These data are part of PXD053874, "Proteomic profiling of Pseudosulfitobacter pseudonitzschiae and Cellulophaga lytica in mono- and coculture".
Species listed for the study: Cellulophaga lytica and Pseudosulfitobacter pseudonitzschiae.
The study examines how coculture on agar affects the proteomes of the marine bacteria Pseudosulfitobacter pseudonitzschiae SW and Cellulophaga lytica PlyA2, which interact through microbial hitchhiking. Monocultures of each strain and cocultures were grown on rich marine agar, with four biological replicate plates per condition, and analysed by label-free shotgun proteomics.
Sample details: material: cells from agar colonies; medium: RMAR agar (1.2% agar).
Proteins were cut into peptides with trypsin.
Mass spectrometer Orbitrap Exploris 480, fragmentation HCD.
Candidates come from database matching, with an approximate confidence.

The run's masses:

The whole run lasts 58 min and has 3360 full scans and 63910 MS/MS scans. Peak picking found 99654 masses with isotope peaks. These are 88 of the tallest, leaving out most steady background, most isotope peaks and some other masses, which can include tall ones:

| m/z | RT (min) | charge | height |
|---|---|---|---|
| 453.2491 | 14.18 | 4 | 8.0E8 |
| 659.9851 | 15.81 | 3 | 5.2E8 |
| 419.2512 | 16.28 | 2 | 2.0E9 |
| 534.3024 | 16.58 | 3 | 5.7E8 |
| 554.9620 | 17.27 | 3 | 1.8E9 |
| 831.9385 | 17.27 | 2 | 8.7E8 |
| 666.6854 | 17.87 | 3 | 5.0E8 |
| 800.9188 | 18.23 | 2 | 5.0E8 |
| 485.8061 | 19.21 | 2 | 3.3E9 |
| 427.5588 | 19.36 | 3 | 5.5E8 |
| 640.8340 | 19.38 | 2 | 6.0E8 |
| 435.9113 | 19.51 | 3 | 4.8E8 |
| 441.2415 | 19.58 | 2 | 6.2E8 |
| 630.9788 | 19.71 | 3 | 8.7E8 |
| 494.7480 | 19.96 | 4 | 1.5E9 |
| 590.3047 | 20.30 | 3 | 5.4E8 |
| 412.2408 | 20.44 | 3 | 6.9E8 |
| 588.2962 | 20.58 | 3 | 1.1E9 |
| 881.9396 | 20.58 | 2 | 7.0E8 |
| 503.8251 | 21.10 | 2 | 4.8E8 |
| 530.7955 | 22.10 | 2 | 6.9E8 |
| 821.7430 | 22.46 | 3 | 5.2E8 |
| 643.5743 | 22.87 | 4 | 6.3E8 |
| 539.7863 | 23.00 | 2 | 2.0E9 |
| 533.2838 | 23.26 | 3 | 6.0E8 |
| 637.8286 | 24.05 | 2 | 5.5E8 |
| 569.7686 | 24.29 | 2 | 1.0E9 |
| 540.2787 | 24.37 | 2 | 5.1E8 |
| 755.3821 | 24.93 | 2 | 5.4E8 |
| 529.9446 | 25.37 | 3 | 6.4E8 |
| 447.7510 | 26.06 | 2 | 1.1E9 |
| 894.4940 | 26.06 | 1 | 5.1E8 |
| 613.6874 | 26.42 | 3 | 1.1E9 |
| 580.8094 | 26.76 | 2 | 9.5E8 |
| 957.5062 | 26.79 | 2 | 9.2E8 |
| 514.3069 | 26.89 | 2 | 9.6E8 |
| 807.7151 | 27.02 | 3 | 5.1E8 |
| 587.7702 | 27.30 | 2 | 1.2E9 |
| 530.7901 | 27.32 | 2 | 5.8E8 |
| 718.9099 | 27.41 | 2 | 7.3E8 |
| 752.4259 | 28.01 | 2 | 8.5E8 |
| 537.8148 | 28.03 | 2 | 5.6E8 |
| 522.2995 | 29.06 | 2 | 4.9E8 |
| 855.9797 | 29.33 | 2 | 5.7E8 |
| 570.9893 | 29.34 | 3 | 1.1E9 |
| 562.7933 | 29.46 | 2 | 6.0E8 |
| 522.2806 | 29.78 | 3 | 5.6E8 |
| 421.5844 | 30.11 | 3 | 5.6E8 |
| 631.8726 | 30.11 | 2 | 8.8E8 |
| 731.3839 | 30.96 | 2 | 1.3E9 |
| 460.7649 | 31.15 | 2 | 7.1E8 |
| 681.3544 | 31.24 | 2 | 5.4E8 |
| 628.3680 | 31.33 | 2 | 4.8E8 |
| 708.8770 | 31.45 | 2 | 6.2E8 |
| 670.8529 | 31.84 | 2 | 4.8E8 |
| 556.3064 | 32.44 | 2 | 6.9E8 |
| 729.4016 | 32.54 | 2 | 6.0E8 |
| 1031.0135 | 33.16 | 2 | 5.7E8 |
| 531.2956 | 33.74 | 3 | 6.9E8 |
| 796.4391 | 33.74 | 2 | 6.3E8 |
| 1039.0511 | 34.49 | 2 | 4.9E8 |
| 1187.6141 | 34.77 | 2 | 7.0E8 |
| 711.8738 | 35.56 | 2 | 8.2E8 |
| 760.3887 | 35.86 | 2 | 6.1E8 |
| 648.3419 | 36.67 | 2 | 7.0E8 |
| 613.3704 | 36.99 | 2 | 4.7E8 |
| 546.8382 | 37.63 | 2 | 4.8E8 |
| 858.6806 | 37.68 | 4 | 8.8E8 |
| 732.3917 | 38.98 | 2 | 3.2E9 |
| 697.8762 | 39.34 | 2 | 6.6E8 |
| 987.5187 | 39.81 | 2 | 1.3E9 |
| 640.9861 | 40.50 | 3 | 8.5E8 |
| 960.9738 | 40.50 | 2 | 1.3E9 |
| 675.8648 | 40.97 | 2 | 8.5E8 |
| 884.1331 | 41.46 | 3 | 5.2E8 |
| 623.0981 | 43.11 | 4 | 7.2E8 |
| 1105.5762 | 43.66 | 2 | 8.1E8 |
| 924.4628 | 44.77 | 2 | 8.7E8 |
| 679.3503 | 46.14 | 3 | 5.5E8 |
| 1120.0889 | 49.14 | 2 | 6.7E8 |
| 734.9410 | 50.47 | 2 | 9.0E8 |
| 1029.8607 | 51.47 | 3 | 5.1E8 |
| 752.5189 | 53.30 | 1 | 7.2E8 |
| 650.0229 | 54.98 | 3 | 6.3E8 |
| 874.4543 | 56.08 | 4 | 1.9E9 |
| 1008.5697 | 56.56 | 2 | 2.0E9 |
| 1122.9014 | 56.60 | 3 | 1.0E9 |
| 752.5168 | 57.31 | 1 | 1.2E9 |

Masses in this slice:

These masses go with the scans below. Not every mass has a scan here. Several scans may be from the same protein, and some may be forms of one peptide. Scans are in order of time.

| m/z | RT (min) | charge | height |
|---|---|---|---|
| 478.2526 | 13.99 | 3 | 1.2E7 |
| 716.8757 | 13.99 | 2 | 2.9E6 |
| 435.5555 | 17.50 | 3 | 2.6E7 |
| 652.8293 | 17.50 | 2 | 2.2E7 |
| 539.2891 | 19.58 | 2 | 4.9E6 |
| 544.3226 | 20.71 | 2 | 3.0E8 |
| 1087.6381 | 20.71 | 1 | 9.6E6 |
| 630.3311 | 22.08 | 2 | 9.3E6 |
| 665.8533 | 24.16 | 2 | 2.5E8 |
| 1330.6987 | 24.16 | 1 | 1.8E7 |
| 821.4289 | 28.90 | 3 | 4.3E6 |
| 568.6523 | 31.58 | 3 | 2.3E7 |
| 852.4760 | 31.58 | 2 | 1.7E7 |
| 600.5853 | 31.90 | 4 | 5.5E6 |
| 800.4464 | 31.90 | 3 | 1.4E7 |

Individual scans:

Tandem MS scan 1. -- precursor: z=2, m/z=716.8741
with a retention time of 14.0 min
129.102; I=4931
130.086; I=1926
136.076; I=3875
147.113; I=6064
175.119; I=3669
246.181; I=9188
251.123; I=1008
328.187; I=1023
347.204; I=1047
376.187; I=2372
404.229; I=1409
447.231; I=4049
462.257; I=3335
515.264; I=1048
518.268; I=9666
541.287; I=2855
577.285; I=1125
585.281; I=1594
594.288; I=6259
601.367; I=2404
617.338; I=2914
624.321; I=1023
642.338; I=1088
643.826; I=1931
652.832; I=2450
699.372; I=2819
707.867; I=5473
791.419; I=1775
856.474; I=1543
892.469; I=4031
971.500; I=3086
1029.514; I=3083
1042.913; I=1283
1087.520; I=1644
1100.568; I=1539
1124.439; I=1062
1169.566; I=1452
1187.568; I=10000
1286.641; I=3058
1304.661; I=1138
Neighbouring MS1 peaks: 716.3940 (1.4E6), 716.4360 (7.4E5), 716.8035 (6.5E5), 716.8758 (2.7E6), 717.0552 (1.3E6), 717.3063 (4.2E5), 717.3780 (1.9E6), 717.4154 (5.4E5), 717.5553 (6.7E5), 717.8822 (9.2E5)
Hits:
* KGFAHTTIDTDVK (0.99)
Labelled peaks: 1187.568 -> b(11)+ | 246.181 -> y(2)+ | 594.288 -> b(11)++ | 147.113 -> y(1)+ | 707.867 -> precursor-H2O++ | 129.102 -> y(1)-H2O+ | 892.469 -> y(8)+ | 462.257 -> y(4)+ | 971.500 -> b(9)+ | 1029.514 -> y(9)+ | 1286.641 -> b(12)+ | 541.287 -> b(5)+ | 652.832 -> y(12)++ | 643.826 -> b(12)++ | 130.086 -> y(1)-NH3+ | 791.419 -> y(7)+ | 585.281 -> b(11)-H2O++ | 856.474 -> b(8)+ | 1100.568 -> y(10)+ | 1169.566 -> b(11)-H2O+ | 404.229 -> b(4)+ | 1304.661 -> y(12)+ | 577.285 -> y(5)+ | 642.338 -> b(6)+ | 515.264 -> y(9)++ | 624.321 -> y(11)++

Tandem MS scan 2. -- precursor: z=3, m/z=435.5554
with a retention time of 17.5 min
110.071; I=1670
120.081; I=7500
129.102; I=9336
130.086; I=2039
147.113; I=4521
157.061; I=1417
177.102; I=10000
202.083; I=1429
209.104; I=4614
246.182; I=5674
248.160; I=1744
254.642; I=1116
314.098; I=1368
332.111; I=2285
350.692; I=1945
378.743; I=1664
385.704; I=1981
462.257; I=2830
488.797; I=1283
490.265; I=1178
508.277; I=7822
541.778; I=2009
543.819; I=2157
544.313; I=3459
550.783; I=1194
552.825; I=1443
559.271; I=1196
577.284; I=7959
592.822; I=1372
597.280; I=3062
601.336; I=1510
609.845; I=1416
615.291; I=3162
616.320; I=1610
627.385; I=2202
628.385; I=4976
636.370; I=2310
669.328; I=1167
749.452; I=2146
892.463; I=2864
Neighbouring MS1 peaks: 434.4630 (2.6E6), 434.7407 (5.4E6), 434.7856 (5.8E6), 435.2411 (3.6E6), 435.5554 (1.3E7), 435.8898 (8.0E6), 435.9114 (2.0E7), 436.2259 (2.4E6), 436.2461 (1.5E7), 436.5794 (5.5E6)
Relative to scan 1, the neutral mass is about 128.09 Da lighter. The peaks in common include scan 1's y(1)+, y(2)+, y(4)+, y(5)+ and y(8)+.
Hits:
* GFAHTTIDTDVK (0.99)
Labelled peaks: 177.102 -> a(2)+ | 129.102 -> y(1)-H2O+ | 577.284 -> y(5)+ | 120.081 -> imm. F | 246.182 -> y(2)+ | 209.104 -> internal-AH | 147.113 -> y(1)+ | 615.291 -> b(6)+ | 597.280 -> b(6)-H2O+ | 892.463 -> y(8)+ | 462.257 -> y(4)+ | 332.111 -> internal-DTD | 130.086 -> y(1)-NH3+ | 541.778 -> y(10)-H2O++ | 110.071 -> imm. H | 314.098 -> internal-DTD-H2O | 559.271 -> y(5)-H2O+ | 550.783 -> y(10)++

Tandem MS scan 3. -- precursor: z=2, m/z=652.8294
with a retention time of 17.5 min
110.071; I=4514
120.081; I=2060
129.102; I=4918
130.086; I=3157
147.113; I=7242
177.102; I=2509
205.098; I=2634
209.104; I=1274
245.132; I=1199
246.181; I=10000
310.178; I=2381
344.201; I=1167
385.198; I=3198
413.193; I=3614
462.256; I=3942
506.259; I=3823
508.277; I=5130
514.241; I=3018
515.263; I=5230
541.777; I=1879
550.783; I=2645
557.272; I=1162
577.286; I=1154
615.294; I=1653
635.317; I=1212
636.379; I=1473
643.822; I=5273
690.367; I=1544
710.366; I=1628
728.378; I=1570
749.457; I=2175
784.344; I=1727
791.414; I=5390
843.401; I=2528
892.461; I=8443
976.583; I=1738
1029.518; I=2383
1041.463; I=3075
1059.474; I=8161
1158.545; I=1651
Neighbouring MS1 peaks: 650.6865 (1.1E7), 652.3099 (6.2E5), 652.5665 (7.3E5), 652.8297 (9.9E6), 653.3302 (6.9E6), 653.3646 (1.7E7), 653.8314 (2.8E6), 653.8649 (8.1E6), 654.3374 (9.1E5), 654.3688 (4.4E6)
Same neutral mass as scan 2, at another charge and at about the same time. Shared peaks include that scan's b(6)+, y(1)+, y(2)+, y(4)+, y(5)+, y(8)+ and y(10)++.
Hits:
* GFAHTTIDTDVK (0.99)
Labelled peaks: 246.181 -> y(2)+ | 892.461 -> y(8)+ | 1059.474 -> b(10)+ | 147.113 -> y(1)+ | 791.414 -> y(7)+ | 643.822 -> precursor-H2O++ | 515.263 -> y(9)++ | 129.102 -> y(1)-H2O+ | 110.071 -> imm. H | 462.256 -> y(4)+ | 506.259 -> y(9)-H2O++ | 413.193 -> b(4)+ | 385.198 -> a(4)+ | 130.086 -> y(1)-NH3+ | 1041.463 -> b(10)-H2O+ | 514.241 -> b(5)+ | 550.783 -> y(10)++ | 205.098 -> b(2)+ | 843.401 -> b(8)+ | 177.102 -> a(2)+ | 1029.518 -> y(9)+ | 120.081 -> imm. F | 541.777 -> y(10)-H2O++ | 615.294 -> b(6)+ | 1158.545 -> b(11)+ | 710.366 -> b(7)-H2O+ | 728.378 -> b(7)+ | 690.367 -> y(6)+ | 209.104 -> internal-AH | 577.286 -> y(5)+
Further peaks fit a co-eluting peptide: SNQNLLKPYTK [z=2] - 508.277 -> y(4)+ | 557.272 -> b(5)+ | 749.457 -> y(6)+ | 976.583 -> y(8)+

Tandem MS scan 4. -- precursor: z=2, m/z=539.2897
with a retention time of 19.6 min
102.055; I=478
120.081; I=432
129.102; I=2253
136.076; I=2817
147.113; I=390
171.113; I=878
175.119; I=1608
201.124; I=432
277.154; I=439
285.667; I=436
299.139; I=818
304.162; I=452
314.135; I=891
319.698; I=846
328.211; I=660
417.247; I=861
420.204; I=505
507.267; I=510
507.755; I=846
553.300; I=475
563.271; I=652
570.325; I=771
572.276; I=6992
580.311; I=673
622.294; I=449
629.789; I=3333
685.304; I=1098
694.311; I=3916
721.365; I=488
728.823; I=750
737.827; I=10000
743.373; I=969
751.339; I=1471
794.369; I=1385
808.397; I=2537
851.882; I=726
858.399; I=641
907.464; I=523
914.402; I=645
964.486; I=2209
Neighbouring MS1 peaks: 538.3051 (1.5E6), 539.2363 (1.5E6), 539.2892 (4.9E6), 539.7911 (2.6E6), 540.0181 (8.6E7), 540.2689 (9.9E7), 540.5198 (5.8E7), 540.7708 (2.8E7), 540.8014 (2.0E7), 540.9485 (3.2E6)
Hits:
* IGVSNNAFGAK (0.90)
Labelled peaks: 808.397 -> y(8)+ | 129.102 -> y(1)-H2O+ | 964.486 -> y(10)+ | 171.113 -> b(2)+ | 907.464 -> y(9)+ | 721.365 -> y(7)+ | 304.162 -> y(6)++ | 120.081 -> imm. F | 201.124 -> y(2)-NH3+ | 147.113 -> y(1)+

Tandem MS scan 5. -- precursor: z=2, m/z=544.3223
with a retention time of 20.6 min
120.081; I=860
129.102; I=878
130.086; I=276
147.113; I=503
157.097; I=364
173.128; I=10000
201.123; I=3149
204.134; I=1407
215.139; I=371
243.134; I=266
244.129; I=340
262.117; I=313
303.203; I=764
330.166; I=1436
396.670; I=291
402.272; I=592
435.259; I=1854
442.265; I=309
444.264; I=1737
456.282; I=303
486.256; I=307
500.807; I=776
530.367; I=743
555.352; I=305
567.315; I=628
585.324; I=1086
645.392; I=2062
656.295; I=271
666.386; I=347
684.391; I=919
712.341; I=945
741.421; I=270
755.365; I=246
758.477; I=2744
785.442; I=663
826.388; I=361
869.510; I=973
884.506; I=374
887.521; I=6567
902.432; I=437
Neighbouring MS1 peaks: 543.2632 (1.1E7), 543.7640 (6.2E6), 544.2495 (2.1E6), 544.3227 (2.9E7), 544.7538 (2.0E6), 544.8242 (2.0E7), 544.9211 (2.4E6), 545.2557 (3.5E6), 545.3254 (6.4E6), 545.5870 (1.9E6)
Hits:
* SIEIDKVVGK (0.99)
Labelled peaks: 173.128 -> a(2)+ | 887.521 -> y(8)+ | 201.123 -> b(2)+ | 758.477 -> y(7)+ | 645.392 -> y(6)+ | 435.259 -> y(8)-H2O++ | 444.264 -> y(8)++ | 330.166 -> b(3)+ | 204.134 -> y(2)+ | 869.510 -> y(8)-H2O+ | 129.102 -> y(1)-H2O+ | 500.807 -> y(9)++ | 303.203 -> y(3)+ | 530.367 -> y(5)+ | 785.442 -> b(7)+ | 402.272 -> y(4)+ | 147.113 -> y(1)+ | 884.506 -> b(8)+ | 215.139 -> internal-IE-CO | 157.097 -> internal-VG | 244.129 -> internal-DK | 442.265 -> internal-DKVV | 486.256 -> internal-EIDK | 456.282 -> internal-IDKV | 130.086 -> y(1)-NH3+ | 243.134 -> internal-IE

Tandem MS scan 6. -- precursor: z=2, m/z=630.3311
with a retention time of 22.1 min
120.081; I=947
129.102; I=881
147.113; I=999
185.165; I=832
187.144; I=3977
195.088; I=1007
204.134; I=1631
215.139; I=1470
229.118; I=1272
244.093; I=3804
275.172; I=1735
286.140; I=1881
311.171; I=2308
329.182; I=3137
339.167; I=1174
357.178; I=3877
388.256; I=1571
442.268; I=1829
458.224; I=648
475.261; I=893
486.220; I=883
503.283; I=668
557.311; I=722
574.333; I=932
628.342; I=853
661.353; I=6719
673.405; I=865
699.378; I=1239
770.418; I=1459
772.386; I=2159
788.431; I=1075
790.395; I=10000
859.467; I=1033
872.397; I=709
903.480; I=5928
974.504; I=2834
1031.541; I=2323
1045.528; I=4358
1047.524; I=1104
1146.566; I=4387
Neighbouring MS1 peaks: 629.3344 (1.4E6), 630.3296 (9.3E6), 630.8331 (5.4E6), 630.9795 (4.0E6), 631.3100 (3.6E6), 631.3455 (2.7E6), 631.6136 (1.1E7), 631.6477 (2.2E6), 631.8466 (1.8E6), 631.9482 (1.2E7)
Hits:
* TIADADVVVSGGR (0.90)
Labelled peaks: 1045.528 -> y(11)+ | 187.144 -> a(2)+ | 974.504 -> y(10)+ | 286.140 -> internal-ADV | 215.139 -> b(2)+ | 770.418 -> y(8)-H2O+ | 788.431 -> y(8)+ | 859.467 -> y(9)+ | 574.333 -> y(6)+ | 475.261 -> y(5)+ | 673.405 -> y(7)+ | 557.311 -> y(6)-NH3+

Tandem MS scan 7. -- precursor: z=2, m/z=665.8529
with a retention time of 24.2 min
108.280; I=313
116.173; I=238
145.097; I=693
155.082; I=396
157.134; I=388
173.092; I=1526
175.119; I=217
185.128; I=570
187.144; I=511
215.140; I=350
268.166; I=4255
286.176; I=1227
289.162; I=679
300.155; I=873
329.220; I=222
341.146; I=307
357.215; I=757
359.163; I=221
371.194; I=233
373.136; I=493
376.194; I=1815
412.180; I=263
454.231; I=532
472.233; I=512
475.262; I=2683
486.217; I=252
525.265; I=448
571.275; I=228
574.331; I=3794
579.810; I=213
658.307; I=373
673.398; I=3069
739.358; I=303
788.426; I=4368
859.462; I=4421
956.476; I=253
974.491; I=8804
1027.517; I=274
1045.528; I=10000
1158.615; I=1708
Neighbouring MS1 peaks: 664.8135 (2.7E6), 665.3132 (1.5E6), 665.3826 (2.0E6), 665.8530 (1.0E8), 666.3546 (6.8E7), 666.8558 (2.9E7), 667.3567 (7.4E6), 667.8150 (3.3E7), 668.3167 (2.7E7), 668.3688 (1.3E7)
Compared with scan 6, this peptide measures about 71.04 Da heavier. Shared peaks include scan 6's y(5)+, y(6)+, y(7)+, y(8)+, y(9)+, y(10)+ and y(11)+. Shifted by that mass: that scan's b(2)+ to 286.176 (b(3)+ here).
Hits:
* ATIADADVVVSGGR (0.99)
Labelled peaks: 1045.528 -> y(11)+ | 974.491 -> y(10)+ | 859.462 -> y(9)+ | 788.426 -> y(8)+ | 268.166 -> b(3)-H2O+ | 574.331 -> y(6)+ | 673.398 -> y(7)+ | 475.262 -> y(5)+ | 376.194 -> y(4)+ | 1158.615 -> y(12)+ | 173.092 -> b(2)+ | 286.176 -> b(3)+ | 300.155 -> internal-IAD | 357.215 -> b(4)+ | 145.097 -> a(2)+ | 289.162 -> y(3)+ | 185.128 -> internal-IA | 454.231 -> b(5)-H2O+ | 187.144 -> internal-TI-CO | 373.136 -> internal-ADAD | 525.265 -> b(6)-H2O+ | 155.082 -> b(2)-H2O+ | 157.134 -> internal-IA-CO | 658.307 -> b(7)+ | 215.140 -> internal-TI | 739.358 -> b(8)-H2O+ | 1027.517 -> y(11)-H2O+ | 956.476 -> y(10)-H2O+ | 371.194 -> internal-IADA | 329.220 -> a(4)+ | 175.119 -> y(1)+ | 579.810 -> y(12)++

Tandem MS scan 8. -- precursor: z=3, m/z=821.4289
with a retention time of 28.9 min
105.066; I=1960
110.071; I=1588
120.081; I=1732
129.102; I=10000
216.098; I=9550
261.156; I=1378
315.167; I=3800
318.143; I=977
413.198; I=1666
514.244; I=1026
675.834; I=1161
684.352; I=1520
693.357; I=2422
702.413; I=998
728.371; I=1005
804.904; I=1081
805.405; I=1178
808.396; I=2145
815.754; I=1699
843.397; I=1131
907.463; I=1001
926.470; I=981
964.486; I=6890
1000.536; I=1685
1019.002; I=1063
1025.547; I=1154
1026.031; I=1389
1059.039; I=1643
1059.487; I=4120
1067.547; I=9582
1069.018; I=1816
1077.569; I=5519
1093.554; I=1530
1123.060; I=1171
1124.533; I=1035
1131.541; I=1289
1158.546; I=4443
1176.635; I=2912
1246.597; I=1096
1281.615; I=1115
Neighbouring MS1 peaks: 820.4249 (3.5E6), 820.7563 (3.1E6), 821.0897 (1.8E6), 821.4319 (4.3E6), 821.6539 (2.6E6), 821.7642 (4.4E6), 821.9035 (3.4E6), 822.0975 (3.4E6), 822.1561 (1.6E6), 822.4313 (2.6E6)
Compared with scan 3, this peptide measures about 1157.62 Da heavier. Shared peaks include scan 3's b(4)+, b(5)+, b(7)+, b(8)+, b(10)+ and b(11)+.
Hits:
* GFAHTTIDTDVKVIGVSNNAFGAK (0.99)
Labelled peaks: 129.102 -> y(1)-H2O+ | 964.486 -> y(10)+ | 1077.569 -> y(11)+ | 1158.546 -> b(11)+ | 1059.487 -> b(10)+ | 1176.635 -> y(12)+ | 693.357 -> b(13)++ | 808.396 -> y(8)+ | 120.081 -> imm. F | 815.754 -> precursor-NH3+++ | 413.198 -> b(4)+ | 110.071 -> imm. H | 684.352 -> b(13)-H2O++ | 1123.060 -> b(22)++ | 1025.547 -> y(20)++ | 843.397 -> b(8)+ | 514.244 -> b(5)+ | 728.371 -> b(7)+ | 907.463 -> y(9)+ | 702.413 -> y(14)++

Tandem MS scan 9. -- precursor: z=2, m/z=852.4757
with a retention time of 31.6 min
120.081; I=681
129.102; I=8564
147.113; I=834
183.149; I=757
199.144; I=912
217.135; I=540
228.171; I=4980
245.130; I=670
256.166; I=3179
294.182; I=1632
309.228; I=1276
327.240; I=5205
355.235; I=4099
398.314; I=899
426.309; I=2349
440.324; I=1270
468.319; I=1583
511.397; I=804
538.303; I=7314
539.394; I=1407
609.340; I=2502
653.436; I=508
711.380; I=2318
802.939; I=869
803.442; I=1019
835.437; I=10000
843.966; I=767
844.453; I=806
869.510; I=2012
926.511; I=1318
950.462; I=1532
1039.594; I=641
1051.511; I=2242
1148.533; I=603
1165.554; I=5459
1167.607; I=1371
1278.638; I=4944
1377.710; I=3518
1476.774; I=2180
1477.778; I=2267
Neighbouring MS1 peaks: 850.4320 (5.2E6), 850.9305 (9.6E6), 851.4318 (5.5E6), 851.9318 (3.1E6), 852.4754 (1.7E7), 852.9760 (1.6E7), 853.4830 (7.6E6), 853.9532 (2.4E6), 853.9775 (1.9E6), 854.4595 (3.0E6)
Hits:
* VKVVINTDPEAPFFK (0.99)
Labelled peaks: 835.437 -> y(7)+ | 129.102 -> y(1)-H2O+ | 538.303 -> y(4)+ | 1165.554 -> y(10)+ | 327.240 -> b(3)+ | 228.171 -> b(2)+ | 1278.638 -> y(11)+ | 1377.710 -> y(12)+ | 609.340 -> y(5)+ | 426.309 -> b(4)+ | 1477.778 -> y(13)+ iso1 | 1051.511 -> y(9)+ | 1476.774 -> y(13)+ | 869.510 -> b(8)+ | 294.182 -> y(2)+ | 950.462 -> y(8)+ | 539.394 -> b(5)+ | 309.228 -> b(3)-H2O+ | 440.324 -> internal-KVVI | 803.442 -> y(14)++ iso1 | 199.144 -> internal-VV | 398.314 -> a(4)+ | 802.939 -> y(14)++ | 147.113 -> y(1)+ | 511.397 -> a(5)+ | 843.966 -> precursor-NH3++ | 120.081 -> imm. F | 245.130 -> internal-PF | 1148.533 -> y(10)-NH3+ | 217.135 -> internal-PF-CO | 653.436 -> b(6)+

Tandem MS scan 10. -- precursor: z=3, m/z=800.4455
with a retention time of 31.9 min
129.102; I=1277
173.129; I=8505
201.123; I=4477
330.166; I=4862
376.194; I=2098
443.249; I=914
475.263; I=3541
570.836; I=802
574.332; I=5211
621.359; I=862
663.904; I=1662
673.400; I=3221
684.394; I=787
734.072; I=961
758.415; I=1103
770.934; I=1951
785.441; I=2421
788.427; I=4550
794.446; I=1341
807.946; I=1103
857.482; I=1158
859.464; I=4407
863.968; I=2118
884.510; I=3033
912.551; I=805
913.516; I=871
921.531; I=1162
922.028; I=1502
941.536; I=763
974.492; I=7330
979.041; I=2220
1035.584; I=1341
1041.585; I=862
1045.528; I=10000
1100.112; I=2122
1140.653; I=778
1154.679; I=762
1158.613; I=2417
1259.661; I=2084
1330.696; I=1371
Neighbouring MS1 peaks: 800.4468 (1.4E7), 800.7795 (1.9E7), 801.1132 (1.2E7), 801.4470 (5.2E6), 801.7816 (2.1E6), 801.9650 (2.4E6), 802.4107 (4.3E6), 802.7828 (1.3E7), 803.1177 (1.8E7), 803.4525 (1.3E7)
Relative to scan 7, this peptide measures about 1068.62 Da heavier. The peaks in common include that scan's y(5)+, y(6)+, y(7)+, y(8)+, y(9)+, y(10)+, y(11)+ and y(12)+.
Hits:
* SIEIDKVVGKATIADADVVVSGGR (0.99)
Labelled peaks: 1045.528 -> y(11)+ | 173.129 -> a(2)+ | 974.492 -> y(10)+ | 574.332 -> y(6)+ | 330.166 -> b(3)+ | 788.427 -> y(8)+ | 201.123 -> b(2)+ | 859.464 -> y(9)+ | 475.263 -> y(5)+ | 673.400 -> y(7)+ | 884.510 -> b(8)+ | 785.441 -> b(7)+ | 1158.613 -> y(12)+ | 979.041 -> y(20)++ | 1100.112 -> y(22)++ | 863.968 -> b(17)++ | 376.194 -> y(4)+ | 1259.661 -> y(13)+ | 770.934 -> b(15)++ | 922.028 -> y(19)++ iso1 | 1330.696 -> y(14)+ | 794.446 -> precursor-H2O+++ | 1035.584 -> y(21)++ | 921.531 -> y(19)++ | 857.482 -> y(18)++ | 758.415 -> y(16)++ | 807.946 -> y(17)++ | 443.249 -> b(4)+ | 621.359 -> b(12)++ | 570.836 -> b(11)++ | 941.536 -> b(9)+

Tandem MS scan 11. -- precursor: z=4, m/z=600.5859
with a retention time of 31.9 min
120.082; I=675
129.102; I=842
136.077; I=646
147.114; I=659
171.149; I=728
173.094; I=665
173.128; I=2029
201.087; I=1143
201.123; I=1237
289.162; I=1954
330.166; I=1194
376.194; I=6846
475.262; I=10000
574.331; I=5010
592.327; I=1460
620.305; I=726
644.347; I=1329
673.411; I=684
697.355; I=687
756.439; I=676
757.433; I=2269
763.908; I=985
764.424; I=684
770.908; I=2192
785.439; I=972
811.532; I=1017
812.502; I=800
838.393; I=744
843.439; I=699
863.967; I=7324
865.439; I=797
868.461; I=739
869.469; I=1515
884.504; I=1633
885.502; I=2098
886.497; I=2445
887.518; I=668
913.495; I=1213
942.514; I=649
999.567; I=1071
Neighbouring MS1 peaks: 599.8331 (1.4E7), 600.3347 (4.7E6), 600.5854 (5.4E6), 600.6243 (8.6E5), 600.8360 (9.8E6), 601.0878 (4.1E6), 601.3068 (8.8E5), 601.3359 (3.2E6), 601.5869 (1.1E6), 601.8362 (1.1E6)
Same neutral mass as scan 10, in a different charge state and at about the same time. Recurring here: that scan's b(2)+, b(3)+, b(7)+, b(8)+, b(17)++, y(4)+, y(5)+ and y(6)+.
Hits:
* SIEIDKVVGKATIADADVVVSGGR (0.90)
Labelled peaks: 475.262 -> y(5)+ | 863.967 -> b(17)++ | 376.194 -> y(4)+ | 574.331 -> y(6)+ | 173.128 -> a(2)+ | 289.162 -> y(3)+ | 884.504 -> b(8)+ | 201.123 -> b(2)+ | 913.495 -> b(18)++ | 330.166 -> b(3)+ | 785.439 -> b(7)+ | 173.094 -> internal-AT

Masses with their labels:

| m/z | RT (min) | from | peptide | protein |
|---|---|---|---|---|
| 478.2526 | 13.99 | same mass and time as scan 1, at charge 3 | KGFAHTTIDTDVK | Electron transfer flavoprotein alpha subunit (F0RD75) |
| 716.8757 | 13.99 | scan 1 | KGFAHTTIDTDVK | Electron transfer flavoprotein alpha subunit (F0RD75) |
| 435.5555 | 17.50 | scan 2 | GFAHTTIDTDVK | Electron transfer flavoprotein alpha subunit (F0RD75) |
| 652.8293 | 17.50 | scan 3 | GFAHTTIDTDVK | Electron transfer flavoprotein alpha subunit (F0RD75) |
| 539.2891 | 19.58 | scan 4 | IGVSNNAFGAK | Electron transfer flavoprotein alpha subunit (F0RD75) |
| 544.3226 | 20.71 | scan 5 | SIEIDKVVGK | Electron transfer flavoprotein alpha subunit (F0RD75) |
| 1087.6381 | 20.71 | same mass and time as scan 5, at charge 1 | SIEIDKVVGK | Electron transfer flavoprotein alpha subunit (F0RD75) |
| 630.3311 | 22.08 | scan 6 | TIADADVVVSGGR | Electron transfer flavoprotein alpha subunit (F0RD75) |
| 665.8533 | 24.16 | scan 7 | ATIADADVVVSGGR | Electron transfer flavoprotein alpha subunit (F0RD75) |
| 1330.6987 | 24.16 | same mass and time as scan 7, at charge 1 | ATIADADVVVSGGR | Electron transfer flavoprotein alpha subunit (F0RD75) |
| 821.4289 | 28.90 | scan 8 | GFAHTTIDTDVKVIGVSNNAFGAK | Electron transfer flavoprotein alpha subunit (F0RD75) |
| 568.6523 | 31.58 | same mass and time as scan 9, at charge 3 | VKVVINTDPEAPFFK | Electron transfer flavoprotein alpha subunit (F0RD75) |
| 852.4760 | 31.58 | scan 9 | VKVVINTDPEAPFFK | Electron transfer flavoprotein alpha subunit (F0RD75) |
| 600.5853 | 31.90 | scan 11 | SIEIDKVVGKATIADADVVVSGGR | Electron transfer flavoprotein alpha subunit (F0RD75) |
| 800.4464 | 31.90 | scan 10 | SIEIDKVVGKATIADADVVVSGGR | Electron transfer flavoprotein alpha subunit (F0RD75) |

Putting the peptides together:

- Scans 1, 2, 3, 4, 5, 6, 7, 8, 9, 10 and 11: 9 peptides of Electron transfer flavoprotein alpha subunit (Celly_1954, F0RD75). These scans cover residues 136-160, 184-207 and 279-293 of its 322 residues.